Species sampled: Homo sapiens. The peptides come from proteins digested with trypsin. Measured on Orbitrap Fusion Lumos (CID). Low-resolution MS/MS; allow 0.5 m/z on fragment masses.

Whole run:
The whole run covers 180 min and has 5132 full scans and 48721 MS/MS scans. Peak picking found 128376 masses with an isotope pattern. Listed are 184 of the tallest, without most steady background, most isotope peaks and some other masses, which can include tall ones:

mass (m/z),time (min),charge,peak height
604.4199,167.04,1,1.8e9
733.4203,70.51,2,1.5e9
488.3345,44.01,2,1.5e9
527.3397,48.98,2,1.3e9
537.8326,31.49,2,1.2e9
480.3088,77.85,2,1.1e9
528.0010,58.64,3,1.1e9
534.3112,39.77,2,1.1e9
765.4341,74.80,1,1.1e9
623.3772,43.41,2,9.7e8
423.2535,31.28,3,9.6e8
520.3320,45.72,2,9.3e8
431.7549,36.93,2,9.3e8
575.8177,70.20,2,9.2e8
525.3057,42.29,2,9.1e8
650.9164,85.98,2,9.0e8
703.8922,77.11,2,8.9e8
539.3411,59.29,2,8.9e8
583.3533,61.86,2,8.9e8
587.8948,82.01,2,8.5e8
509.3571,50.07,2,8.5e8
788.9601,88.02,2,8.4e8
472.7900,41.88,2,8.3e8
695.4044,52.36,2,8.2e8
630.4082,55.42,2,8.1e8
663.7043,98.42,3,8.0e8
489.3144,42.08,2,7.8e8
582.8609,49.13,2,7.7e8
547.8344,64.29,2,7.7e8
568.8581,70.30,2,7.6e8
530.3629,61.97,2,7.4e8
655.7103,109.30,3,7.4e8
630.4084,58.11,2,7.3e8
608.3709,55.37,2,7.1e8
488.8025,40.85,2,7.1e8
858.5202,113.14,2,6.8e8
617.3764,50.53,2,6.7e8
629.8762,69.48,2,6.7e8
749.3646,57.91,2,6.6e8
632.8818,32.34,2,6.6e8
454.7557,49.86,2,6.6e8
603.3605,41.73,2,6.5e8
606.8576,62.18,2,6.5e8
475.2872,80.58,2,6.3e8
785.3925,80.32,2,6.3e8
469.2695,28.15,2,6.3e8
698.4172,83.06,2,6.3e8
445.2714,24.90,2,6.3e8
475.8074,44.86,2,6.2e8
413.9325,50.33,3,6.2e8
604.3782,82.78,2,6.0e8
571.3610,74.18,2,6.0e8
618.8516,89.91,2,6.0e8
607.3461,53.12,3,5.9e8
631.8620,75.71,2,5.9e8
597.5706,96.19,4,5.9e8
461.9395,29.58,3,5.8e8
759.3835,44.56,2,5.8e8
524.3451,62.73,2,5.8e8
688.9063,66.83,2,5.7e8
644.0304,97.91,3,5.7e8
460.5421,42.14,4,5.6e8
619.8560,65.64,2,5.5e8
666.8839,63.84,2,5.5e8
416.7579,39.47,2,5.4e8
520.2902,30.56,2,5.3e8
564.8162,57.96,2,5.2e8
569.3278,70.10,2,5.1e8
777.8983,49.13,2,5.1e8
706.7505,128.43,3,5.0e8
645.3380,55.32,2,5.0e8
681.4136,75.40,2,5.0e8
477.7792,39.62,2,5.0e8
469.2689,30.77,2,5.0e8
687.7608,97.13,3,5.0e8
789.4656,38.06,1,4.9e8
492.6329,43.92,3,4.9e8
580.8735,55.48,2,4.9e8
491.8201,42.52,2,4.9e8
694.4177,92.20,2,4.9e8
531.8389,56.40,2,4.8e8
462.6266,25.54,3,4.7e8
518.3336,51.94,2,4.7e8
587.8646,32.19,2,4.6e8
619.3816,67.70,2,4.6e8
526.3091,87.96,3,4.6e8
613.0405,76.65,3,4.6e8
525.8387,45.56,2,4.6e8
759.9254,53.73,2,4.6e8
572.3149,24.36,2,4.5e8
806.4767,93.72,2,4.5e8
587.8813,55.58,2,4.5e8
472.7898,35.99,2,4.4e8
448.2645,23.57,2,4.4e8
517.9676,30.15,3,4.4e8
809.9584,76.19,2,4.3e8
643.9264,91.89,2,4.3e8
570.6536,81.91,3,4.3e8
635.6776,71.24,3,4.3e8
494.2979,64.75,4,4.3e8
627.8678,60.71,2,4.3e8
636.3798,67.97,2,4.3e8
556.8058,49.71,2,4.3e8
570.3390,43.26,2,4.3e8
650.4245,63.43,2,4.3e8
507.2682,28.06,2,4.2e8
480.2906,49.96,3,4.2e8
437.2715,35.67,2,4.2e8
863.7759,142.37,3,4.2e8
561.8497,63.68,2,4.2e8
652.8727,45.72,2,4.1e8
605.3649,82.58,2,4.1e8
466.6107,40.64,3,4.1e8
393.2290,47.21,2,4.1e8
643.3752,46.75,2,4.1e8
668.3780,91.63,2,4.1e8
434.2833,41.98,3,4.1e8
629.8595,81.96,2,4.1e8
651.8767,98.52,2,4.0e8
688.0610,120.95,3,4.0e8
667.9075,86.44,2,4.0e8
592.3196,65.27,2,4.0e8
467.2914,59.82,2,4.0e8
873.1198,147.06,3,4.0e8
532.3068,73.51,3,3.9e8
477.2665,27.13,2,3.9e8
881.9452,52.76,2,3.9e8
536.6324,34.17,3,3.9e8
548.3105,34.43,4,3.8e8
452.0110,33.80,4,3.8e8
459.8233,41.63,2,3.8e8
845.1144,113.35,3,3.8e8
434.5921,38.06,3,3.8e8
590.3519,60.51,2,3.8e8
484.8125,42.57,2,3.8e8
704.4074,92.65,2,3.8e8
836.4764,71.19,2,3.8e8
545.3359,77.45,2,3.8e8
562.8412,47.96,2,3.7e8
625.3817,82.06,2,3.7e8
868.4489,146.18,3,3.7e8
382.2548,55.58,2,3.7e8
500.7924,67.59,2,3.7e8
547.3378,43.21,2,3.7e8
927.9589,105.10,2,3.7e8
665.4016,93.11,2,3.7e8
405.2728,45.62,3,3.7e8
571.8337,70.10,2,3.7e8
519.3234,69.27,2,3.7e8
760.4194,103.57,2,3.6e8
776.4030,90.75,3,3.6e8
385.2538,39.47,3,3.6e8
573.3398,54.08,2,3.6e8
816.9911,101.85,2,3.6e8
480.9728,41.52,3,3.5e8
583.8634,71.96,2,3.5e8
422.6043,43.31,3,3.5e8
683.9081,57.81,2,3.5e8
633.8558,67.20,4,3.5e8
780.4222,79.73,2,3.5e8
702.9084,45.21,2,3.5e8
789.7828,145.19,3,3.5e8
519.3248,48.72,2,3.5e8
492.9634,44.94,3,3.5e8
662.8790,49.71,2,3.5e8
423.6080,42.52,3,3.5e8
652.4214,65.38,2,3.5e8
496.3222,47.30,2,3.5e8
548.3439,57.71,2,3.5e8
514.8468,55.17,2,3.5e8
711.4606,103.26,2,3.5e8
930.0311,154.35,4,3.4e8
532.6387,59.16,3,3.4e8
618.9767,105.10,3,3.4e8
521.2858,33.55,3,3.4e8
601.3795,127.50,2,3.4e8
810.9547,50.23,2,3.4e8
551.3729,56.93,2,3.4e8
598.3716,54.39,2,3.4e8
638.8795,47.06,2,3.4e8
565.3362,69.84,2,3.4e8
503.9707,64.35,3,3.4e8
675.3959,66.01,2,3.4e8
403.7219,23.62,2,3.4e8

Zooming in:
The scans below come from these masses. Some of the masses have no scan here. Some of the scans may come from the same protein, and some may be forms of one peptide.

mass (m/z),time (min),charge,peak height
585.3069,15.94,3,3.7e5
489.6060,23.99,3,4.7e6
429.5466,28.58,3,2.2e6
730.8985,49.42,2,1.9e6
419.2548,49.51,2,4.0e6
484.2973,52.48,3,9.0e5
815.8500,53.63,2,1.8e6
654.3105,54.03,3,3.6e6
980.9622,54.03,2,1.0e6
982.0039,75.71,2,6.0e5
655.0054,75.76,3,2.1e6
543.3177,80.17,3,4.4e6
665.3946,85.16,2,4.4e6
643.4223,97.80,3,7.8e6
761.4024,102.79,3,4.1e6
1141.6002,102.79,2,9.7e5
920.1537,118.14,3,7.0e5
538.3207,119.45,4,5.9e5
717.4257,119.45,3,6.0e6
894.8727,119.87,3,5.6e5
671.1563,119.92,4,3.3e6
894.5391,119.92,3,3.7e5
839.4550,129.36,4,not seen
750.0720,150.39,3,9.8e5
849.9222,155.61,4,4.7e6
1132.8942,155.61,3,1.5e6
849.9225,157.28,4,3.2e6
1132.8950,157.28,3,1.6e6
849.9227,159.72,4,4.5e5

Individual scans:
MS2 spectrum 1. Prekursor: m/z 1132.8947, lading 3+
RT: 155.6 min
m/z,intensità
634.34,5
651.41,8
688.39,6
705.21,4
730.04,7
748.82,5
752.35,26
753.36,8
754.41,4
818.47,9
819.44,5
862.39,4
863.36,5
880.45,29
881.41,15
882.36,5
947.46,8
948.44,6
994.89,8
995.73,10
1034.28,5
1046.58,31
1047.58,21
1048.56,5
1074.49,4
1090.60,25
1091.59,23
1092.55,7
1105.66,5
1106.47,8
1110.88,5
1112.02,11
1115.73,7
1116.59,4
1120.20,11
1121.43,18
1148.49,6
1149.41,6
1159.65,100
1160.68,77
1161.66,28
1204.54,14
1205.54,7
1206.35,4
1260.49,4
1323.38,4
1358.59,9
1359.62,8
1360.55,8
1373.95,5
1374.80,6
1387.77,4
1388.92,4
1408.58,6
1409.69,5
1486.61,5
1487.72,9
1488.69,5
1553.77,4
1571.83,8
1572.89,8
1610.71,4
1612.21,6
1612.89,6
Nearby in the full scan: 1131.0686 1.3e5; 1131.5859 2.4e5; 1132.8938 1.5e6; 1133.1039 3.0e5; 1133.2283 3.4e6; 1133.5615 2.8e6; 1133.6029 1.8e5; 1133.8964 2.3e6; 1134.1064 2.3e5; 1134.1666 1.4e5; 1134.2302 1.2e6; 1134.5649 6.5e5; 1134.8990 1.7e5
Fragment matches:
- b4, 634.34
- y5, 651.41
- y6, 752.35
- y6 13C, 753.36
- b6, 818.47
- b6 13C, 819.44
- y7-H2O, 862.39
- y7-NH3, 863.36
- y7, 880.45
- y7 13C, 881.41
- b7, 947.46
- b8, 1046.58
- b8 13C, 1047.58
- y9, 1090.60
- b9, 1159.65
- b9 13C, 1160.68
- y10, 1204.54
- y10 13C, 1205.54
- b11, 1387.77
- y12, 1408.58
- y12 13C, 1409.69
- b13, 1571.83
- b13 13C, 1572.89
Matches:
1. [+229.1629]-AFADALEVIPMALSENSGM[+15.9949]NPIQTM[+15.9949]TEVR	98%
From: T-complex protein 1 subunit epsilon (CCT5, P48643)

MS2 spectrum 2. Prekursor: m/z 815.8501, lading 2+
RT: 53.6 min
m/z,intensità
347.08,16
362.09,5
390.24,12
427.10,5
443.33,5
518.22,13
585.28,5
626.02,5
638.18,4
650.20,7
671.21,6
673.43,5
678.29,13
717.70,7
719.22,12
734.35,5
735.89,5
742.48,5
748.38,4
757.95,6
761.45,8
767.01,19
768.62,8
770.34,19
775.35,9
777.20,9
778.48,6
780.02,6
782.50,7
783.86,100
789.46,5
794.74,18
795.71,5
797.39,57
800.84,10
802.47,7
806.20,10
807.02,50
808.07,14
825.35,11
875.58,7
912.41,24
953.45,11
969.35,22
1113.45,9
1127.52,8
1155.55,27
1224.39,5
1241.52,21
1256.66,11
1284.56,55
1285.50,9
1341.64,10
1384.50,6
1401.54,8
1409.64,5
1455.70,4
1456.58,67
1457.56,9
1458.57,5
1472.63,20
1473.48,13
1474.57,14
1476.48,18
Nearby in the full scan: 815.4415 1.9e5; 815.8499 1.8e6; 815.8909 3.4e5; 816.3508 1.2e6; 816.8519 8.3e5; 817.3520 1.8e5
Fragment matches:
- y3, 347.08
- a1, 362.09
- b1, 390.24
- b2, 518.22
- a3, 650.20
- b3, 678.29
- y6, 719.22
- y7-NH3, 789.46
- a4, 797.39
- y7, 806.20
- parent-H2O^2+, 807.02
- b4, 825.35
- b5, 912.41
- y8, 953.45
- b6, 969.35
- y9, 1113.45
- a7, 1127.52
- b7, 1155.55
- y10-NH3, 1224.39
- y10, 1241.52
- b8, 1284.56
- b8 13C, 1285.50
- b9, 1341.64
- b10, 1456.58
- b10 13C, 1457.56
Matches:
1. [+229.1629]-C[+57.0215]QC[+57.0215]FSGWEGDR	99%
From: Integrin beta-8 (ITGB8, P26012)

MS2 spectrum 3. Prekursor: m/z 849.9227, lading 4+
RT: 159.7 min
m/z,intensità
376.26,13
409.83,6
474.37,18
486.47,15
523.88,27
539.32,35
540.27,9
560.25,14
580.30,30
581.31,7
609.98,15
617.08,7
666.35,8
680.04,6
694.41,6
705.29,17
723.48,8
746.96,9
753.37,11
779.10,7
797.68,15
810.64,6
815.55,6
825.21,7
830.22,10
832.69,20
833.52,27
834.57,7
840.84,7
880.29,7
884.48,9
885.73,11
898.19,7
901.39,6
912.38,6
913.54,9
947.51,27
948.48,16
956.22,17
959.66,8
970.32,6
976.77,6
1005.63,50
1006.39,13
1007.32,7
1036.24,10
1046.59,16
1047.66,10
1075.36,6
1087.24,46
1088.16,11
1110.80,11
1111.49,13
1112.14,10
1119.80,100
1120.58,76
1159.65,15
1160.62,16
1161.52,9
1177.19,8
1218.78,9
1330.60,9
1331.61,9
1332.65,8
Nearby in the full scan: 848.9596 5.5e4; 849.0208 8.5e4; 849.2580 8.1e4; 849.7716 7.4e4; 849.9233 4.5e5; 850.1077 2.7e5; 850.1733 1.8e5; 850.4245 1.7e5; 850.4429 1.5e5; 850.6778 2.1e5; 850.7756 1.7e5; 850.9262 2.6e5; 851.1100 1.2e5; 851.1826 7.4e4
Same neutral mass as scan 1, at another charge, but 4 min later. The peaks in common include scan 1's b7, b8, b9 and y7.
Fragment matches:
- b9^2+, 580.30
- b5, 705.29
- b14^2+, 830.22
- y7, 880.29
- b15-H2O^2+, 885.73
- y16^2+, 913.54
- b7, 947.51
- b7 13C, 948.48
- y17^2+, 970.32
- y18^2+, 1005.63
- b8, 1046.59
- b8 13C, 1047.66
- y20^2+, 1119.80
- b9, 1159.65
Matches:
1. [+229.1629]-AFADALEVIPMALSENSGM[+15.9949]NPIQTM[+15.9949]TEVR	80%
2. [+229.1629]-AFADALEVIPM[+15.9949]ALSENSGMNPIQTM[+15.9949]TEVR	10%
Same sequence; the site is what is uncertain.
From: T-complex protein 1 subunit epsilon (CCT5, P48643)

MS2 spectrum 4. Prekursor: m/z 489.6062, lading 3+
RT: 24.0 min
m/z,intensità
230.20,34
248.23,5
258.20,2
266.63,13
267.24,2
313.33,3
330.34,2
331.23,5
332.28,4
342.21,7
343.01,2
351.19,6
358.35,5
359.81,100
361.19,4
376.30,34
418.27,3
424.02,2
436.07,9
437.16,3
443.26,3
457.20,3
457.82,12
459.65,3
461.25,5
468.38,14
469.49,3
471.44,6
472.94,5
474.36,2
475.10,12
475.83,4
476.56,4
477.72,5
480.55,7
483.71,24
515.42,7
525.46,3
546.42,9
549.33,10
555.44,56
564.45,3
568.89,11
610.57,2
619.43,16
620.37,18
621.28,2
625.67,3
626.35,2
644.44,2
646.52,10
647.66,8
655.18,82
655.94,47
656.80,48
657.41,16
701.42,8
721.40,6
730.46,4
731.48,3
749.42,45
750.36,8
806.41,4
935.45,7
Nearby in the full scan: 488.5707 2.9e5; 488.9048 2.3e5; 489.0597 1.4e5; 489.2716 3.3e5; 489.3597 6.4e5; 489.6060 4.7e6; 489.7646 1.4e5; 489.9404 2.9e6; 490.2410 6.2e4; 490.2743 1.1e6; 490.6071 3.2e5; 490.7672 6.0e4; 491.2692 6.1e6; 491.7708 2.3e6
Fragment matches:
- y2^2+, 266.63
- y4^2+, 359.81
- y1, 376.30
- b2, 418.27
- b7^2+, 468.38
- parent-H2O^3+, 483.71
- y2-NH3, 515.42
- y7^2+, 525.46
- b8^2+, 546.42
- b3, 549.33
- y8^2+, 568.89
- b4, 620.37
- b4 13C, 621.28
- y3-NH3, 644.44
- b5, 749.42
- b5 13C, 750.36
- b6, 806.41
- b7, 935.45
Matches:
1. [+229.1629]-TSMAEGERK[+229.1629]	99%
From: DNA-directed RNA polymerases I and III subunit RPAC2 (POLR1D, P0DPB6)

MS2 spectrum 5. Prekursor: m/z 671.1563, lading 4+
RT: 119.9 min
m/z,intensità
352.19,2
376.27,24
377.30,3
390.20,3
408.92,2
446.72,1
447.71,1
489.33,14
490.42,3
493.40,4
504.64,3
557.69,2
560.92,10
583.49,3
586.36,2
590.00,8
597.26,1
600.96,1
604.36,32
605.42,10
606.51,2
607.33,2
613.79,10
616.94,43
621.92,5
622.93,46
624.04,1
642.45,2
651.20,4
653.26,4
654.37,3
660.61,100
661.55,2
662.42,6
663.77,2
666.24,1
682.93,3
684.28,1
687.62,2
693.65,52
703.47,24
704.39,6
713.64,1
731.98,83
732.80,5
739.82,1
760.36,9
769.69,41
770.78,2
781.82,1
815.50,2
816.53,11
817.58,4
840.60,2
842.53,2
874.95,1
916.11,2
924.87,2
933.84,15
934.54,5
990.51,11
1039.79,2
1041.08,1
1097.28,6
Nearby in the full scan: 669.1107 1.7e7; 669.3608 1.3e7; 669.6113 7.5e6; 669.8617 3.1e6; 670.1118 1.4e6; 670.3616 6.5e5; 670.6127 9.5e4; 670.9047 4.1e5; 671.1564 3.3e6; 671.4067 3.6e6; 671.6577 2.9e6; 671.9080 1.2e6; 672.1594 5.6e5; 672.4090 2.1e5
Fragment matches:
- y4^2+, 352.19
- y1, 376.27
- y1 13C, 377.30
- b5^2+, 390.20
- y5^2+, 408.92
- y2, 489.33
- y2 13C, 490.42
- b11^3+, 560.92
- y3, 604.36
- y3 13C, 605.42
- b13^3+, 622.93
- b14^3+, 660.61
- b8^2+, 682.93
- b15^3+, 693.65
- y4, 703.47
- y4 13C, 704.39
- b16^3+, 731.98
- b17^3+, 769.69
- y5, 816.53
- y5 13C, 817.58
- b11^2+, 840.60
- b13^2+, 933.84
- b14^2+ or b7-NH3, 990.51
- b16^2+, 1097.28
Matches:
1. [+229.1629]-VAIEHLDK[+229.1629]ISDSVLVDIK[+229.1629]	99%
From: T-complex protein 1 subunit epsilon (CCT5, P48643)

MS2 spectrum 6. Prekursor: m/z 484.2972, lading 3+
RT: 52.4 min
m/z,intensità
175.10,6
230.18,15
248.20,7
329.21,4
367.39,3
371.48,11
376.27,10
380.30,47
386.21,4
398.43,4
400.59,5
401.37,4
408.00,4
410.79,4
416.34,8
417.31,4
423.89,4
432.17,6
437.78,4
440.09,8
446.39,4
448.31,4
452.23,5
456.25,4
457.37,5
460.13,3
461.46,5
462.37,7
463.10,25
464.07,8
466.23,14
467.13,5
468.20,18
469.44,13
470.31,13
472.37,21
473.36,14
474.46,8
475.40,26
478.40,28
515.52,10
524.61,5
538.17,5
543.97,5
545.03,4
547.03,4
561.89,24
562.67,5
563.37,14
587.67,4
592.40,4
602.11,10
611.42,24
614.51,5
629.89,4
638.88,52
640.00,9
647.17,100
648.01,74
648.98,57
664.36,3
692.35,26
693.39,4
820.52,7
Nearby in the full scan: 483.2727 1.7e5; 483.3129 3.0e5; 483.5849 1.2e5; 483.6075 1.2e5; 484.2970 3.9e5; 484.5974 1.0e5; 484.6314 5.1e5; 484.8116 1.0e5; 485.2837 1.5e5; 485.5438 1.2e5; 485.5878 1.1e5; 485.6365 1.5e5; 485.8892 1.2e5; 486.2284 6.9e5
Fragment matches:
- y1, 175.10
- b1, 329.21
- y4^2+, 380.30
- b2, 416.34
- parent-H2O^3+, 478.40
- y7^2+, 561.89
- b3, 563.37
- b7^2+, 638.88
- b4, 692.35
- b4 13C, 693.39
- b5, 820.52
Matches:
1. [+229.1629]-VSFEQVK[+229.1629]R	98%
From: Mitogen-activated protein kinase kinase kinase 4 (MAP3K4, Q9Y6R4)

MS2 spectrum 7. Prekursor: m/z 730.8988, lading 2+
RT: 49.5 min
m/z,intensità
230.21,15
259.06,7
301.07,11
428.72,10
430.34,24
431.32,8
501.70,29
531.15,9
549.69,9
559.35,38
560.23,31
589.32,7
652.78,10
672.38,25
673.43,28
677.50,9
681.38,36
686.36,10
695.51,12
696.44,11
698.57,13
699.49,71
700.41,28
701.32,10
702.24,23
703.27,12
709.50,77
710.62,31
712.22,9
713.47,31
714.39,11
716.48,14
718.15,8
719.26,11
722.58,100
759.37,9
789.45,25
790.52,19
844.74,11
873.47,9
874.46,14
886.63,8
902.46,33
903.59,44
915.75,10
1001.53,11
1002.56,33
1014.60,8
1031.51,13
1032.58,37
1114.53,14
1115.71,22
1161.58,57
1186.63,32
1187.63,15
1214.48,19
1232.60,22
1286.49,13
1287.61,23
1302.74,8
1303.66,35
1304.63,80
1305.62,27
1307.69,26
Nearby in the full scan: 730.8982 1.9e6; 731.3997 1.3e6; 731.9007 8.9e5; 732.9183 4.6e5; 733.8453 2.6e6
Fragment matches:
- y2-NH3, 259.06
- b2, 430.34
- b2 13C, 431.32
- b3, 559.35
- b4, 672.38
- b5, 759.37
- y7, 789.45
- b6, 873.47
- y8, 902.46
- b7, 1001.53
- y9-NH3, 1014.60
- y9, 1031.51
- b8, 1114.53
Matches:
1. [+229.1629]-AEELSNQLATR	99%
From: Protein FAM204A (FAM204A, Q9H8W3)

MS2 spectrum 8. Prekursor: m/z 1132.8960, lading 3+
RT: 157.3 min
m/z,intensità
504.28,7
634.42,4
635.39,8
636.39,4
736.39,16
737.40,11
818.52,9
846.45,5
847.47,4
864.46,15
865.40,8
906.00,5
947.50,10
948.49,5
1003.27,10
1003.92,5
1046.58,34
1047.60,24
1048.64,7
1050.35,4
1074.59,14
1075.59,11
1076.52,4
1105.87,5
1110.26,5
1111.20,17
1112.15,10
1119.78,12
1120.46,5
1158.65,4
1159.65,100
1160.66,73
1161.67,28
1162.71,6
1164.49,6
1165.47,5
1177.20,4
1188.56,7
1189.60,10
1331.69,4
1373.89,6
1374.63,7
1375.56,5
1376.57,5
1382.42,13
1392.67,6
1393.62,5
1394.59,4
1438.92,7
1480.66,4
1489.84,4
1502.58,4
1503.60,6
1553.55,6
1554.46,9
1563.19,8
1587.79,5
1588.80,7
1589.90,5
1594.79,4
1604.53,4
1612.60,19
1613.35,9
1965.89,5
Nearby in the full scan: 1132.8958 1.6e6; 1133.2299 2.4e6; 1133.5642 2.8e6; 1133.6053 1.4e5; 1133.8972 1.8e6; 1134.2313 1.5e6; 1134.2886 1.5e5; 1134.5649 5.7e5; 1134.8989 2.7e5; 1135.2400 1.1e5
Same precursor as scan 1, but 2 min later. A modification may sit on another residue here, which would move the fragments between the two sites. Recurring here: scan 1's b4, b6, b7, b8 and b9.
Fragment matches:
- y4, 504.28
- b4, 634.42
- y5, 635.39
- y5 13C, 636.39
- y6, 736.39
- b6, 818.52
- y7-H2O, 846.45
- y7, 864.46
- y7 13C, 865.40
- b7, 947.50
- b7 13C, 948.49
- b17^2+, 1003.27
- b8, 1046.58
- b8 13C, 1047.60
- y9, 1074.59
- y9 13C, 1075.59
- y20^2+, 1119.78
- b9, 1159.65
- b9 13C, 1160.66
- y10, 1188.56
- y12-H2O, 1374.63
- y12-H2O 13C, 1375.56
- y25^2+, 1382.42
- y12, 1392.67
- y12 13C, 1393.62
- b13, 1587.79
Matches:
1. [+229.1629]-AFADALEVIPM[+15.9949]ALSENSGM[+15.9949]NPIQTMTEVR	90%
From: T-complex protein 1 subunit epsilon (CCT5, P48643)

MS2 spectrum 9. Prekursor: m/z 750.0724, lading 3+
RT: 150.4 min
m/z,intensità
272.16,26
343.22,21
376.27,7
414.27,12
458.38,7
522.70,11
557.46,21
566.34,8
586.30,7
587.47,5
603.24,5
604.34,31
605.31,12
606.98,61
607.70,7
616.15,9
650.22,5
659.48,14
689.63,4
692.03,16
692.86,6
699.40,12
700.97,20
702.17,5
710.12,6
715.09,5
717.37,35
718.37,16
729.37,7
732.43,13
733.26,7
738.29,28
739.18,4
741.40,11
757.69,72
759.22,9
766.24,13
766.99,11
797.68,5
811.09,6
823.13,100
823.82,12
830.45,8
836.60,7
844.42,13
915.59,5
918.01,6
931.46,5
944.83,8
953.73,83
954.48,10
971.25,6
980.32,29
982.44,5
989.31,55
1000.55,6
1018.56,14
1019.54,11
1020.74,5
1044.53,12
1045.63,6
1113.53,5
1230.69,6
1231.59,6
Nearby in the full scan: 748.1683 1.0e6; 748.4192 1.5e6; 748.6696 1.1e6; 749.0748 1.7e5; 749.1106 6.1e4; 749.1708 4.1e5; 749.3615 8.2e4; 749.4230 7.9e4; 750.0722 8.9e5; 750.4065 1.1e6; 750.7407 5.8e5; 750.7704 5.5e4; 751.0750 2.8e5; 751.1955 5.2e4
Fragment matches:
- y2, 272.16
- y3, 343.22
- y4, 414.27
- b9-H2O^2+, 557.46
- b9^2+, 566.34
- y5-H2O, 586.30
- y5, 604.34
- y5 13C, 605.31
- b10-H2O^2+, 606.98
- b10^2+, 616.15
- b11^2+, 659.48
- y6-H2O, 699.40
- b12-H2O^2+, 700.97
- y6, 717.37
- y6 13C, 718.37
- b13-H2O^2+, 757.69
- y14^2+, 759.22
- b13^2+, 766.24
- b14^2+, 823.13
- y7, 830.45
- b6, 844.42
- b7, 915.59
- b15^2+, 918.01
- y8, 931.46
- b16^2+, 953.73
- b17^2+, 989.31
- y9-H2O, 1000.55
- y9, 1018.56
- y9 13C, 1019.54
- b8, 1044.53
- b8 13C, 1045.63
- b9-H2O, 1113.53
- b10, 1230.69
Matches:
1. [+229.1629]-ELDSGLAESVSTLIW[+3.9949]AAPR	90%
From: IST1 homolog (IST1, P53990)

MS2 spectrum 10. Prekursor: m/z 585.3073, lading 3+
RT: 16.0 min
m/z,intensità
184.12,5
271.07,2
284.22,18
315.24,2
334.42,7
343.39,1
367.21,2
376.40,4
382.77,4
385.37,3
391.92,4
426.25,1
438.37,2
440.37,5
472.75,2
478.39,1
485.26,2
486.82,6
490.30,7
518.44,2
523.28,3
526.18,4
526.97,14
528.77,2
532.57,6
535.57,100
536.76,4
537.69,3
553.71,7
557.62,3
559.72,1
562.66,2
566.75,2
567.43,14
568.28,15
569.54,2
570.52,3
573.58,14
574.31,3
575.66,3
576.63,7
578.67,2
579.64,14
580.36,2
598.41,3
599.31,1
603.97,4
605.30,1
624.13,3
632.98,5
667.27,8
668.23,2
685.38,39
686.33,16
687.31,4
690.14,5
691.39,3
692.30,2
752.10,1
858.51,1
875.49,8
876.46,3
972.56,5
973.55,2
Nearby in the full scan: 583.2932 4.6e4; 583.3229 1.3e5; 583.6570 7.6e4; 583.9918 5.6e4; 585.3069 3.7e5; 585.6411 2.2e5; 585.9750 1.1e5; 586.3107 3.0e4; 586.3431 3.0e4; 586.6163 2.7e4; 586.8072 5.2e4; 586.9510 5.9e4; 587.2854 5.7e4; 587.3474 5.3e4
Fragment matches:
- b1^2+, 184.12
- b1, 367.21
- y1, 376.40
- y6^2+, 438.37
- b6^2+, 440.37
- y7^2+, 486.82
- y2, 490.30
- y8^2+, 535.57
- parent-H2O^3+, 579.64
- b3, 598.41
- b3 13C, 599.31
- b10^2+, 632.98
- b4-H2O, 667.27
- b4-H2O 13C, 668.23
- b4, 685.38
- b4 13C, 686.33
- y6, 875.49
- y6 13C, 876.46
- y7, 972.56
- y7 13C, 973.55
Matches:
1. [+229.1629]-HC[+57.0215]ASPPPSSNNK[+229.1629]	99%
From: Sterol-4-alpha-carboxylate 3-dehydrogenase, decarboxylating (NSDHL, Q15738)

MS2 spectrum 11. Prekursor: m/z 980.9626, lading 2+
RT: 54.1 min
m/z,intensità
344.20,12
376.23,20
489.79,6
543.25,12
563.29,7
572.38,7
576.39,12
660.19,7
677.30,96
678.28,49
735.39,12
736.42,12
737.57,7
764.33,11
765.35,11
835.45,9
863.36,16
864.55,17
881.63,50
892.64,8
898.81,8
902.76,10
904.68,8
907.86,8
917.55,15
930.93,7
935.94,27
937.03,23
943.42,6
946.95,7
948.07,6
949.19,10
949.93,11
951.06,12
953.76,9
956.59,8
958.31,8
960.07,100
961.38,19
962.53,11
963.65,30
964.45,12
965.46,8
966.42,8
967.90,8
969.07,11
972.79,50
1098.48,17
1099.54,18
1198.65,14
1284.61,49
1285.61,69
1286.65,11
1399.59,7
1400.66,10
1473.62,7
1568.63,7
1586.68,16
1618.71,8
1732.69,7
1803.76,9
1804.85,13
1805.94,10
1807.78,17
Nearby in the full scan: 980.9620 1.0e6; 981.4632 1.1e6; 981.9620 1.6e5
Fragment matches:
- b1, 344.20
- y1, 376.23
- y3, 576.39
- b4-NH3, 660.19
- b4, 677.30
- b4 13C, 678.28
- y4, 736.42
- y4 13C, 737.57
- b5, 764.33
- b6, 863.36
- b7-NH3, 961.38
- b7-NH3 13C, 962.53
- y6-NH3, 966.42
- parent-NH3^2+, 972.79
- y7, 1098.48
- y9, 1284.61
- y10, 1399.59
- b12-NH3, 1568.63
Matches:
1. [+229.1629]-NSMDSVDSC[+57.0215]C[+57.0215]SLK[+229.1629]	99%
From: A-kinase anchor protein 1, mitochondrial (AKAP1, Q92667)

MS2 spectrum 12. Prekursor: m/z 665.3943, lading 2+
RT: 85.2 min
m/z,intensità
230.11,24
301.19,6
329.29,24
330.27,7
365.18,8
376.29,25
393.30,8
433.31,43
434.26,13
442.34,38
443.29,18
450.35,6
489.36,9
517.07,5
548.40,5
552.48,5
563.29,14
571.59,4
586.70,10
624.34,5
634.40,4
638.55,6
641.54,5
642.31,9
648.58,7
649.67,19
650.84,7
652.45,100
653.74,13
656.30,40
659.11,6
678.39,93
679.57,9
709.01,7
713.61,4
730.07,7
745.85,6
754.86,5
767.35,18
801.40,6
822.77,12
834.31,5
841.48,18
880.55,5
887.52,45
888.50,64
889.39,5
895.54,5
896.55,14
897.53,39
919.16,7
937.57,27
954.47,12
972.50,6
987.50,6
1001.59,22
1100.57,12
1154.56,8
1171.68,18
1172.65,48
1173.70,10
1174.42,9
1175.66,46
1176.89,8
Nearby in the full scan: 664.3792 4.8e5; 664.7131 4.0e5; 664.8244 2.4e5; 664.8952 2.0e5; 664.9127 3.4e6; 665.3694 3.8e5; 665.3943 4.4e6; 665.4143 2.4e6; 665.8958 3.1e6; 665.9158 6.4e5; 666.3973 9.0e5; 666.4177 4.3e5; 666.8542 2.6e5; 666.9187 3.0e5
Fragment matches:
- a1, 365.18
- y1, 376.29
- b1, 393.30
- b2, 450.35
- y2, 489.36
- b3, 563.29
- y3-H2O, 634.40
- y3, 652.45
- parent-H2O^2+, 656.30
- b4, 678.39
- b4 13C, 679.57
- y4, 767.35
- b5, 841.48
- y5, 880.55
- y6, 937.57
- b6, 954.47
Matches:
1. [+229.1629]-YGLDYLK[+229.1629]	99%
From: FYVE, RhoGEF and PH domain-containing protein 6 (FGD6, Q6ZV73)

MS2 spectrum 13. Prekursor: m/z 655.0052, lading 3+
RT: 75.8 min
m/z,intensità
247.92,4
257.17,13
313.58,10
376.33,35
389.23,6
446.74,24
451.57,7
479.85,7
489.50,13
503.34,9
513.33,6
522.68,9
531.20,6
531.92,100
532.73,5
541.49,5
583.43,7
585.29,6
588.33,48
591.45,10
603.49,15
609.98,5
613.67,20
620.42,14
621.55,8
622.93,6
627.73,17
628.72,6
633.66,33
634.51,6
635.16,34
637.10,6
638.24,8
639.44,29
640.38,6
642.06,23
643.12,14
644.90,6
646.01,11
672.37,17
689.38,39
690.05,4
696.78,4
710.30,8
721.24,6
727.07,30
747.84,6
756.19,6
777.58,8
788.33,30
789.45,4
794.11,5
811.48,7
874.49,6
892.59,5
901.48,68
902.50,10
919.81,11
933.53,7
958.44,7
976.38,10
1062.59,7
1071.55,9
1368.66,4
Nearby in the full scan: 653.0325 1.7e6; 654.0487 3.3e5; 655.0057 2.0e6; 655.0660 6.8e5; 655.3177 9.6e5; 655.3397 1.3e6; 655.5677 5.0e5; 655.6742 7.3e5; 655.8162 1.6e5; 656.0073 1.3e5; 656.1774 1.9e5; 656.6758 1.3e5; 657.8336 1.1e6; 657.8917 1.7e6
Fragment matches:
- y2^2+, 257.17
- y1, 376.33
- y4^2+, 389.23
- y5^2+, 446.74
- b7^2+, 479.85
- y6^2+, 503.34
- y2, 513.33
- y7^2+, 531.92
- y8^2+, 588.33
- b3, 620.42
- y10^2+, 672.37
- a4, 689.38
- y4, 777.58
- b5, 788.33
- b5 13C, 789.45
- y5-H2O, 874.49
- y5, 892.59
- b6, 901.48
- b6 13C, 902.50
- b7, 958.44
- y7, 1062.59
- b8, 1071.55
Matches:
1. [+229.1629]-EM[+15.9949]NPALGIDC[+47.9847]LHK[+229.1629]	90%
From: T-complex protein 1 subunit epsilon (CCT5, P48643)

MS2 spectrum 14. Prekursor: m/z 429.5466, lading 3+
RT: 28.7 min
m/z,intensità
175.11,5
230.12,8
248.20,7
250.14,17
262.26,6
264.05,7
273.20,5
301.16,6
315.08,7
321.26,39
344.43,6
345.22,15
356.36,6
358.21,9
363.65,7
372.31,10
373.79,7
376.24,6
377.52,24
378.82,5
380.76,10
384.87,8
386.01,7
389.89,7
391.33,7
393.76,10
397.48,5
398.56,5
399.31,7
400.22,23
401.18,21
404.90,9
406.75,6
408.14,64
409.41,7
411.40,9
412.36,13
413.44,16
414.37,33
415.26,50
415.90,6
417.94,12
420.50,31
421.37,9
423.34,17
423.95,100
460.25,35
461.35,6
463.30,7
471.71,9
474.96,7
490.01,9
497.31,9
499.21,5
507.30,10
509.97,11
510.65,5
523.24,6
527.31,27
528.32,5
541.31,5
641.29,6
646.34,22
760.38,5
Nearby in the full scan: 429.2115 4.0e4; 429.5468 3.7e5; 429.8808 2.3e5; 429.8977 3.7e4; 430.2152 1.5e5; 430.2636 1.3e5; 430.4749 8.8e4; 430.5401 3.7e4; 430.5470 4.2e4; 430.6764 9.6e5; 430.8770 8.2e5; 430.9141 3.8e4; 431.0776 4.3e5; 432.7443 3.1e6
Fragment matches:
- y1, 175.11
- b3^2+, 321.26
- y3, 345.22
- y6^2+, 380.76
- b4^2+, 414.37
- parent-H2O^3+, 423.95
- y4, 460.25
- y4 13C, 461.35
- b5^2+, 471.71
- b6^2+, 507.30
- b2, 527.31
- b2 13C, 528.32
- b3, 641.29
- y5, 646.34
- y6, 760.38
Matches:
1. [+229.1629]-C[+57.0215]HNWDAVR	99%
From: Rapamycin-insensitive companion of mTOR (RICTOR, Q6R327)

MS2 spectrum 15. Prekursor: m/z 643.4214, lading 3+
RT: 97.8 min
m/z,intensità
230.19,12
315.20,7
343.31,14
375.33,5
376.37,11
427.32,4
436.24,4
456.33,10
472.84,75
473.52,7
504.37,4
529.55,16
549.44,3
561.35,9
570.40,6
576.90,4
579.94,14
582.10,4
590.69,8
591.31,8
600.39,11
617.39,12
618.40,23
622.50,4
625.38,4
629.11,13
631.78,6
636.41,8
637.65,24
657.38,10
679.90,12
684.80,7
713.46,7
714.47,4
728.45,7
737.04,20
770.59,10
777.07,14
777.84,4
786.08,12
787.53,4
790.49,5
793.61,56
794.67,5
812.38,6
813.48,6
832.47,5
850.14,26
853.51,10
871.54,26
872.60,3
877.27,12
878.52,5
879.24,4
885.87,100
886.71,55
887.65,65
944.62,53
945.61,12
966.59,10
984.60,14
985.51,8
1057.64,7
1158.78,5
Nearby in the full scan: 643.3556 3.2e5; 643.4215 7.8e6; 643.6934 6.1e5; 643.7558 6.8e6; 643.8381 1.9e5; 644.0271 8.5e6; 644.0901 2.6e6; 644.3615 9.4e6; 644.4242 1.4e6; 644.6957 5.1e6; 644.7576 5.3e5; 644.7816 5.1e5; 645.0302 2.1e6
Fragment matches:
- a1, 315.20
- b1, 343.31
- y1, 376.37
- b6-H2O^2+, 427.32
- b6^2+, 436.24
- b2, 456.33
- y4^2+, 472.84
- y5^2+, 529.55
- b3, 570.40
- y6^2+, 579.94
- y7^2+, 636.41
- parent-H2O^3+, 637.65
- b4, 657.38
- y8^2+, 679.90
- y9^2+, 737.04
- b5, 770.59
- b10^2+, 777.07
- y10^2+, 793.61
- b6-H2O, 853.51
- b6, 871.54
- b6 13C, 872.60
- y4, 944.62
- y4 13C, 945.61
- b7-H2O, 966.59
- b7, 984.60
- b7 13C, 985.51
- y5, 1057.64
- y6, 1158.78
Matches:
1. [+229.1629]-ILNSLTLPNK[+229.1629]K[+229.1629]	99%
From: Rapamycin-insensitive companion of mTOR (RICTOR, Q6R327)

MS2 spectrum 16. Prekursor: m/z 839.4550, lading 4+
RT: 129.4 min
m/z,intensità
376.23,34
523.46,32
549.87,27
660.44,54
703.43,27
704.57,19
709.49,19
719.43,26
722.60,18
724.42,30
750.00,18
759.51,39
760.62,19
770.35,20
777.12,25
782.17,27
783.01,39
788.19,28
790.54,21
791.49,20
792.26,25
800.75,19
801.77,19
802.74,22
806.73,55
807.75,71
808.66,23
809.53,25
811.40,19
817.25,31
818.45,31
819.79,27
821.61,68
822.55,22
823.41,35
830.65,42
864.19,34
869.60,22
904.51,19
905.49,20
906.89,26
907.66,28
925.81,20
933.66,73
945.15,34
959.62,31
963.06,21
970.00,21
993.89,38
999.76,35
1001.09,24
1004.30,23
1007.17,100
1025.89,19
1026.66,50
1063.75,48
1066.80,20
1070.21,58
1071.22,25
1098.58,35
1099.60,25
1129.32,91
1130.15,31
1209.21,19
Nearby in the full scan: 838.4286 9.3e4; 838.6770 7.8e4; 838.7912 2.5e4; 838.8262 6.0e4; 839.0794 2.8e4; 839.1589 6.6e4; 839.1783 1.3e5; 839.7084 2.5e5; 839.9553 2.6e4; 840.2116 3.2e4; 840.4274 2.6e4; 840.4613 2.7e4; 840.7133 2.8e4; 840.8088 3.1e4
Fragment matches:
- y1, 376.23
- y2, 523.46
- y7^2+, 549.87
- y3, 660.44
- y4, 759.51
- y4 13C, 760.62
- b10^2+, 788.19
- y12^2+, 809.53
- b11^2+, 869.60
- b13^2+, 933.66
- b21^3+, 945.15
- y15^2+, 963.06
- y22^3+, 999.76
- b14^2+, 1007.17
- b15^2+, 1063.75
- y7, 1098.58
- y7 13C, 1099.60
- b16^2+, 1129.32
Matches:
1. [+229.1629]-EPPYK[+229.1629]VEESGYAGFIMPIEVHFK[+229.1629]	99%
From: Protein ENL (MLLT1, Q03111)

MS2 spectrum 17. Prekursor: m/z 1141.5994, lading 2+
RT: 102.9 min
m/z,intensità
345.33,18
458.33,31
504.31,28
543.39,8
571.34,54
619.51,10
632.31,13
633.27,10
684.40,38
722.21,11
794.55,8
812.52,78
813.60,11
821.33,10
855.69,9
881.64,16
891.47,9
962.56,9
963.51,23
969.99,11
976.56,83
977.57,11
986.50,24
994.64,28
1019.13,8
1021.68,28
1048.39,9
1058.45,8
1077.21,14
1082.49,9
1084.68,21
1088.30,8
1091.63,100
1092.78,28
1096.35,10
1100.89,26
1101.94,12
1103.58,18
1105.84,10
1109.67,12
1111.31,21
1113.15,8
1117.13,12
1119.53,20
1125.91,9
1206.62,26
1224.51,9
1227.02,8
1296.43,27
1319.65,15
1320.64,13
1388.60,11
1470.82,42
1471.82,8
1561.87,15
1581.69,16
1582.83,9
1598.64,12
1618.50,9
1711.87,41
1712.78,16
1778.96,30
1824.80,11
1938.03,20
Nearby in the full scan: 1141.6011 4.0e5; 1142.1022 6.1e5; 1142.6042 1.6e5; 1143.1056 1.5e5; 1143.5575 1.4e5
Fragment matches:
- b1, 345.33
- b2, 458.33
- y4, 504.31
- a3, 543.39
- b3, 571.34
- b4, 684.40
- b5-H2O, 794.55
- b5, 812.52
- b5 13C, 813.60
- b6, 963.51
- y14^2+, 969.99
- y6, 976.56
- y6 13C, 977.57
- y7, 1091.63
- y7 13C, 1092.78
- y8, 1206.62
- y9, 1319.65
- y9 13C, 1320.64
- y10, 1470.82
- y10 13C, 1471.82
- y11, 1598.64
- y12, 1711.87
- y12 13C, 1712.78
- b11, 1778.96
- y13, 1824.80
- y14, 1938.03
Matches:
1. [+229.1629]-DLILQC[+47.9847]LDDK[+229.1629]DESIR	90%
From: AP-3 complex subunit delta-1 (AP3D1, O14617)

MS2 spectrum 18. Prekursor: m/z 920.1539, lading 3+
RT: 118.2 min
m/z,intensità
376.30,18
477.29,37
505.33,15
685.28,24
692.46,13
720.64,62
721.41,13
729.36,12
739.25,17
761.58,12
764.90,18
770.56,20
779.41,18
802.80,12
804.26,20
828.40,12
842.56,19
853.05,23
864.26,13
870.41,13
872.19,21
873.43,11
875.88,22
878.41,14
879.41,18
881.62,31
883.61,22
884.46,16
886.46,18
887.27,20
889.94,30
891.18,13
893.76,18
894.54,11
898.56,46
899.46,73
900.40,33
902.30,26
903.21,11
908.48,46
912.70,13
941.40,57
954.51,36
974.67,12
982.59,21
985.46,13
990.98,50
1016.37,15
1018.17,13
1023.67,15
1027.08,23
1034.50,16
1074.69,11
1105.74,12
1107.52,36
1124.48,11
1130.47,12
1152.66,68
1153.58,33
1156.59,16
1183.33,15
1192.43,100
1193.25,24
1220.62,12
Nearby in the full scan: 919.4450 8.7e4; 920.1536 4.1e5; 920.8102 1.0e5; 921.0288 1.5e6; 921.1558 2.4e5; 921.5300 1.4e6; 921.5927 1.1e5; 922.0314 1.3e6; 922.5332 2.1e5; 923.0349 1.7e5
Fragment matches:
- y1, 376.30
- y2, 477.29
- y4, 692.46
- b5, 720.64
- y5, 779.41
- y13^2+, 804.26
- b15^2+, 875.88
- y6, 878.41
- b6, 883.61
- b16^2+, 941.40
- b7, 982.59
- b17^2+, 990.98
- y8-H2O, 1105.74
- b9, 1152.66
- b9 13C, 1153.58
- b21-H2O^2+, 1183.33
- b21^2+, 1192.43
Matches:
1. [+229.1629]-NYGGVYVGLPSEAVNMVSSQTK[+229.1629]	90%
From: Overexpressed in colon carcinoma 1 protein (OCC1, Q8TAD7)

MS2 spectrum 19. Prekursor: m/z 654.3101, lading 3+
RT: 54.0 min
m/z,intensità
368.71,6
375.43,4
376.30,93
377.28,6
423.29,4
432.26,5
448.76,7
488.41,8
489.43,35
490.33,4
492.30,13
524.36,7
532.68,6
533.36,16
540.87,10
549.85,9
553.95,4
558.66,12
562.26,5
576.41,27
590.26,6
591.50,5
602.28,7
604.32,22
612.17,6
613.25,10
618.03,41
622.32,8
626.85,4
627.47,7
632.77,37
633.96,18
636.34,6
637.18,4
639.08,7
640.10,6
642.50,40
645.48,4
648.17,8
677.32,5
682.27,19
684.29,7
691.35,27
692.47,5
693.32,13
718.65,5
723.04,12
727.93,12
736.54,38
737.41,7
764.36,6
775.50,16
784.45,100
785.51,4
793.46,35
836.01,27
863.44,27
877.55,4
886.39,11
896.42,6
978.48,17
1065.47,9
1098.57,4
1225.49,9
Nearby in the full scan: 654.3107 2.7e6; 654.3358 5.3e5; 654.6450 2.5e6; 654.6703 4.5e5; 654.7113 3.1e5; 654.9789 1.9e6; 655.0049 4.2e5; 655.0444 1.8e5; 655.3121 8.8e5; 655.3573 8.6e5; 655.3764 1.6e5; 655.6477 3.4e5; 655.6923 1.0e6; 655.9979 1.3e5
The same neutral mass as scan 11, in a different charge state and at about the same time. Shared peaks include that scan's b4, b5, b6, y1, y3, y4 and y7.
Fragment matches:
- y4^2+, 368.71
- y1, 376.30
- y1 13C, 377.28
- b6-H2O^2+, 423.29
- b6^2+, 432.26
- y5^2+, 448.76
- y2, 489.43
- y2 13C, 490.33
- y6^2+, 492.30
- b8-H2O^2+, 524.36
- b8^2+, 533.36
- y7-H2O^2+, 540.87
- y7^2+, 549.85
- b3, 562.26
- y3, 576.41
- b9-H2O^2+, 604.32
- b9^2+, 613.25
- y9^2+, 642.50
- b4, 677.32
- b10-H2O^2+, 684.29
- y10-H2O^2+, 691.35
- b10^2+, 693.32
- b11-H2O^2+, 727.93
- y4, 736.54
- y4 13C, 737.41
- b5, 764.36
- b12-H2O^2+, 784.45
- b12^2+, 793.46
- b6, 863.44
- y5, 896.42
- b7, 978.48
- b8, 1065.47
- y7, 1098.57
- b9, 1225.49
Matches:
1. [+229.1629]-NSMDSVDSC[+57.0215]C[+57.0215]SLK[+229.1629]	99%
From: A-kinase anchor protein 1, mitochondrial (AKAP1, Q92667)

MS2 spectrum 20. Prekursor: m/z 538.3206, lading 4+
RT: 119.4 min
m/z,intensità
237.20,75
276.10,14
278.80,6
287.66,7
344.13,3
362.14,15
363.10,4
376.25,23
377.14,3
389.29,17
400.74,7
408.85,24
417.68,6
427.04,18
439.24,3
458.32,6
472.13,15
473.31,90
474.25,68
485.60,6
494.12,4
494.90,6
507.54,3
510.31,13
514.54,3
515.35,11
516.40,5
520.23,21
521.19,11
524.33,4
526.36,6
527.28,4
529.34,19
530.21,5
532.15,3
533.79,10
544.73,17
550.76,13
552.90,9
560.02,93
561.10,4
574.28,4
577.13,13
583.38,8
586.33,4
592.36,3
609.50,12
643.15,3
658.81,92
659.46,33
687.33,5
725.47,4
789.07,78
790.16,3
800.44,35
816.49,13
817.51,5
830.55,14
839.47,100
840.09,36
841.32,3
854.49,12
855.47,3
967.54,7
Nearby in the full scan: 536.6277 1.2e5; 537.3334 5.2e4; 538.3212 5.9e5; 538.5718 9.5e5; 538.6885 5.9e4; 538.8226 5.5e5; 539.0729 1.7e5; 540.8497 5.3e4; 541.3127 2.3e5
Fragment matches:
- y2^2+, 237.20
- y1, 376.25
- y1 13C, 377.14
- b2, 458.32
- y2, 473.31
- b3, 515.35
- parent-H2O^4+, 533.79
- b8^2+, 552.90
- y3, 574.28
- y8-H2O^2+, 583.38
- y8^2+, 592.36
- b9^2+, 609.50
- b10^2+, 658.81
- b5, 725.47
- b12^2+, 789.07
- y5-H2O, 816.49
- b13-H2O^2+, 830.55
- b13^2+, 839.47
- b6, 854.49
- b6 13C, 855.47
- b7, 967.54
Matches:
1. [+229.1629]-DLGPLEIHLVPYTPK[+229.1629]	99%
From: FYVE, RhoGEF and PH domain-containing protein 6 (FGD6, Q6ZV73)

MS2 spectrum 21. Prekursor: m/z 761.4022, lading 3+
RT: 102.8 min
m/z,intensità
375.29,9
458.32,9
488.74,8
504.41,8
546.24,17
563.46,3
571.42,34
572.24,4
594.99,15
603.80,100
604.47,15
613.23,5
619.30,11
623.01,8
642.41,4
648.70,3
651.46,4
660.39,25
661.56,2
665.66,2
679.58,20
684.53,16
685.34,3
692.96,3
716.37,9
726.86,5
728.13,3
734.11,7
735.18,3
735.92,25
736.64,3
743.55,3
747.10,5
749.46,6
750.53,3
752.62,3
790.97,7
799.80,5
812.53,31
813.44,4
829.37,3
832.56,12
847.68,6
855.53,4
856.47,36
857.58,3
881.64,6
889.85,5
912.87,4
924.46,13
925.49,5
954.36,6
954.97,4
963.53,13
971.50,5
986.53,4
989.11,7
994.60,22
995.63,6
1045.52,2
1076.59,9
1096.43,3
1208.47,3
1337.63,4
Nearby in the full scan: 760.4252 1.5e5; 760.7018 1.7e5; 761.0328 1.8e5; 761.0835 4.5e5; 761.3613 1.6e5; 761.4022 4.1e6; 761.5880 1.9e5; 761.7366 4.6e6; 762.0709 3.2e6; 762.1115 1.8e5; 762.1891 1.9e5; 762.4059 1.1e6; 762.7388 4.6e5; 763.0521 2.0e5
The same neutral mass as scan 17, at another charge and at about the same time. The peaks in common include that scan's b2, b3, b4, b5, b6 and y4.
Fragment matches:
- y3, 375.29
- b2, 458.32
- y6^2+, 488.74
- y4, 504.41
- y7^2+, 546.24
- b3, 571.42
- b3 13C, 572.24
- y8-H2O^2+, 594.99
- y8^2+, 603.80
- y5, 619.30
- y9^2+, 660.39
- b4, 684.53
- b4 13C, 685.34
- y10^2+, 735.92
- b5, 812.53
- b5 13C, 813.44
- b10^2+, 832.56
- y12^2+, 856.47
- b6, 963.53
- b7, 1076.59
Matches:
1. [+229.1629]-DLILQC[+47.9847]LDDK[+229.1629]DESIR	90%
From: AP-3 complex subunit delta-1 (AP3D1, O14617)

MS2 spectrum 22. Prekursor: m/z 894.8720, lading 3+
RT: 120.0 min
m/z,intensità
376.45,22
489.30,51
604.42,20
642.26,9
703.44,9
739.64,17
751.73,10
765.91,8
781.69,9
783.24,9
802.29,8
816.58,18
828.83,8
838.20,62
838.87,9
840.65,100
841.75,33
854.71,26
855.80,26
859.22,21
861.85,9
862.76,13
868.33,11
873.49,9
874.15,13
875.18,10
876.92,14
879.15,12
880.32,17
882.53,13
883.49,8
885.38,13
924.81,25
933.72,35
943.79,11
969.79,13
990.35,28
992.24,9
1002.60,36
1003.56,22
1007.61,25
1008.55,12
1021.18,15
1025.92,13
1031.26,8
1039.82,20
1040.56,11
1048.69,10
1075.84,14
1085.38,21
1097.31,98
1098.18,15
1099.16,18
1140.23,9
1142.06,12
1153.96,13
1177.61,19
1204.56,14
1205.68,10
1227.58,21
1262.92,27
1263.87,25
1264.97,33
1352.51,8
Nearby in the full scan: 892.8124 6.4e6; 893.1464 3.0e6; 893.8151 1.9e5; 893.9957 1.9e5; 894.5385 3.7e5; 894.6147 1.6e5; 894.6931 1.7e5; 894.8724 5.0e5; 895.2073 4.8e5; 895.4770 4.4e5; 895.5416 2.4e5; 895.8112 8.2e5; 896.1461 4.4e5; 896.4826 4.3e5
Fragment matches:
- y2, 489.30
- y3, 604.42
- y4, 703.44
- b9^2+, 739.64
- b10^2+, 783.24
- y5, 816.58
- y11^2+, 838.20
- b11^2+, 840.65
- b13^2+, 933.72
- b14^2+, 990.35
- y7, 1002.60
- y7 13C, 1003.56
- b7, 1007.61
- b7 13C, 1008.55
- b15^2+, 1039.82
- y15^2+, 1085.38
- b16^2+, 1097.31
- b17^2+, 1153.96
Matches:
1. [+229.1629]-VAIEHLDK[+229.1629]ISDSVLVDIK[+229.1629] picked at isotope +1	99%
From: T-complex protein 1 subunit epsilon (CCT5, P48643)

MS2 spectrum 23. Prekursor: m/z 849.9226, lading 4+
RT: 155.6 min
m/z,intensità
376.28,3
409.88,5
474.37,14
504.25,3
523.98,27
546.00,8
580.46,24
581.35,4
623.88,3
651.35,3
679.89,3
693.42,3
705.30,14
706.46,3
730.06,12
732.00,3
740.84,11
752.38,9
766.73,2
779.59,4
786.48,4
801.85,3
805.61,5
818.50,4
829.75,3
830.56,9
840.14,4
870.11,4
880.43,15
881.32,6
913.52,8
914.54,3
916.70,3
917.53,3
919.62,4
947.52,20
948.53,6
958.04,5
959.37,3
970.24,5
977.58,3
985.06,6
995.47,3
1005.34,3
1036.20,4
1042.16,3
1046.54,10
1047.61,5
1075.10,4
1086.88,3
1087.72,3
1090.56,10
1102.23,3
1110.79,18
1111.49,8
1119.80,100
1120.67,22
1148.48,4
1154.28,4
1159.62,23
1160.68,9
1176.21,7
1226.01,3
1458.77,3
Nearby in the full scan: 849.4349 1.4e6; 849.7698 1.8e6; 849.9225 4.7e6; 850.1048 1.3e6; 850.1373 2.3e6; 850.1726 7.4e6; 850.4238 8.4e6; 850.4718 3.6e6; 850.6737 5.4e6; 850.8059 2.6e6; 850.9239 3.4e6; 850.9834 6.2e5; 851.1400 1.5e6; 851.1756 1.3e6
The same neutral mass as scan 1, at another charge and at about the same time. Shared peaks include that scan's b6, b7, b8, b9, y5, y6, y7 and y9.
Fragment matches:
- b7^2+, 474.37
- y4, 504.25
- b8^2+, 523.98
- b9^2+, 580.46
- y5, 651.35
- b5, 705.30
- b5 13C, 706.46
- b12^2+, 730.06
- y6, 752.38
- y14^2+, 805.61
- b6, 818.50
- y15^2+, 870.11
- y7, 880.43
- y7 13C, 881.32
- y16^2+, 913.52
- b7, 947.52
- b7 13C, 948.53
- b8, 1046.54
- b8 13C, 1047.61
- y9, 1090.56
- y20-H2O^2+, 1110.79
- y20^2+, 1119.80
- b9, 1159.62
- b9 13C, 1160.68
- y21^2+, 1176.21
- b12, 1458.77
Matches:
1. [+229.1629]-AFADALEVIPMALSENSGM[+15.9949]NPIQTM[+15.9949]TEVR	99%
From: T-complex protein 1 subunit epsilon (CCT5, P48643)

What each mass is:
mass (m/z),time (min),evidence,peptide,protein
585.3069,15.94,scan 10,[+229.1629]-HC[+57.0215]ASPPPSSNNK[+229.1629],NSDHL
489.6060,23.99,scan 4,[+229.1629]-TSMAEGERK[+229.1629],POLR1D
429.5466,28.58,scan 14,[+229.1629]-C[+57.0215]HNWDAVR,RICTOR
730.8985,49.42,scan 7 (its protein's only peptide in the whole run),[+229.1629]-AEELSNQLATR,FAM204A (rests on one peptide)
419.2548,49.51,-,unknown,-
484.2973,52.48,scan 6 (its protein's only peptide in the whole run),[+229.1629]-VSFEQVK[+229.1629]R,MAP3K4 (rests on one peptide)
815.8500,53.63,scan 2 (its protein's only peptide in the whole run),[+229.1629]-C[+57.0215]QC[+57.0215]FSGWEGDR,ITGB8 (rests on one peptide)
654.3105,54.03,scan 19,[+229.1629]-NSMDSVDSC[+57.0215]C[+57.0215]SLK[+229.1629],AKAP1
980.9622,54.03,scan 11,[+229.1629]-NSMDSVDSC[+57.0215]C[+57.0215]SLK[+229.1629],AKAP1
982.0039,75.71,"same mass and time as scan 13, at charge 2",[+229.1629]-EM[+15.9949]NPALGIDC[+47.9847]LHK[+229.1629],CCT5
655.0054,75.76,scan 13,[+229.1629]-EM[+15.9949]NPALGIDC[+47.9847]LHK[+229.1629],CCT5
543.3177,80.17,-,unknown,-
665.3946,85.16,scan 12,[+229.1629]-YGLDYLK[+229.1629],FGD6
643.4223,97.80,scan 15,[+229.1629]-ILNSLTLPNK[+229.1629]K[+229.1629],RICTOR
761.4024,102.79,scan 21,[+229.1629]-DLILQC[+47.9847]LDDK[+229.1629]DESIR,AP3D1
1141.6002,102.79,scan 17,[+229.1629]-DLILQC[+47.9847]LDDK[+229.1629]DESIR,AP3D1
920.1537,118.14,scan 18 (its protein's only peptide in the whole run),[+229.1629]-NYGGVYVGLPSEAVNMVSSQTK[+229.1629],OCC1 (rests on one peptide)
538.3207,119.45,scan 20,[+229.1629]-DLGPLEIHLVPYTPK[+229.1629],FGD6
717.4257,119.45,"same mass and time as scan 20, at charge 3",[+229.1629]-DLGPLEIHLVPYTPK[+229.1629],FGD6
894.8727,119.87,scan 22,[+229.1629]-VAIEHLDK[+229.1629]ISDSVLVDIK[+229.1629] picked at isotope +1,CCT5
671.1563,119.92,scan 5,[+229.1629]-VAIEHLDK[+229.1629]ISDSVLVDIK[+229.1629],CCT5
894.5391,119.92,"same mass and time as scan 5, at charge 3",[+229.1629]-VAIEHLDK[+229.1629]ISDSVLVDIK[+229.1629],CCT5
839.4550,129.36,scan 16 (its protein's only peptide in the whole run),[+229.1629]-EPPYK[+229.1629]VEESGYAGFIMPIEVHFK[+229.1629],MLLT1 (rests on one peptide)
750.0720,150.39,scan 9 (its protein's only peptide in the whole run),[+229.1629]-ELDSGLAESVSTLIW[+3.9949]AAPR,IST1 (rests on one peptide)
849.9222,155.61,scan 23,[+229.1629]-AFADALEVIPMALSENSGM[+15.9949]NPIQTM[+15.9949]TEVR,CCT5
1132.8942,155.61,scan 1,[+229.1629]-AFADALEVIPMALSENSGM[+15.9949]NPIQTM[+15.9949]TEVR,CCT5
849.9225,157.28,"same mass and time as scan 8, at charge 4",[+229.1629]-AFADALEVIPM[+15.9949]ALSENSGM[+15.9949]NPIQTMTEVR,CCT5
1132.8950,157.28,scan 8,[+229.1629]-AFADALEVIPM[+15.9949]ALSENSGM[+15.9949]NPIQTMTEVR,CCT5
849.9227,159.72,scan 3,[+229.1629]-AFADALEVIPMALSENSGM[+15.9949]NPIQTM[+15.9949]TEVR (site uncertain),CCT5

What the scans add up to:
- Scans 1, 3, 5, 8, 13, 22 and 23: 3 peptides of T-complex protein 1 subunit epsilon (CCT5, P48643). These scans cover residues 143-160, 450-478 and 484-496 of its 541 residues.
- Scans 12 and 20: 2 peptides of FYVE, RhoGEF and PH domain-containing protein 6 (FGD6, Q6ZV73). These scans cover residues 297-311 and 1260-1266 of its 1430 residues.
- Scans 14 and 15: 2 peptides of Rapamycin-insensitive companion of mTOR (RICTOR, Q6R327). These scans cover residues 987-994 and 1098-1108 of its 1708 residues.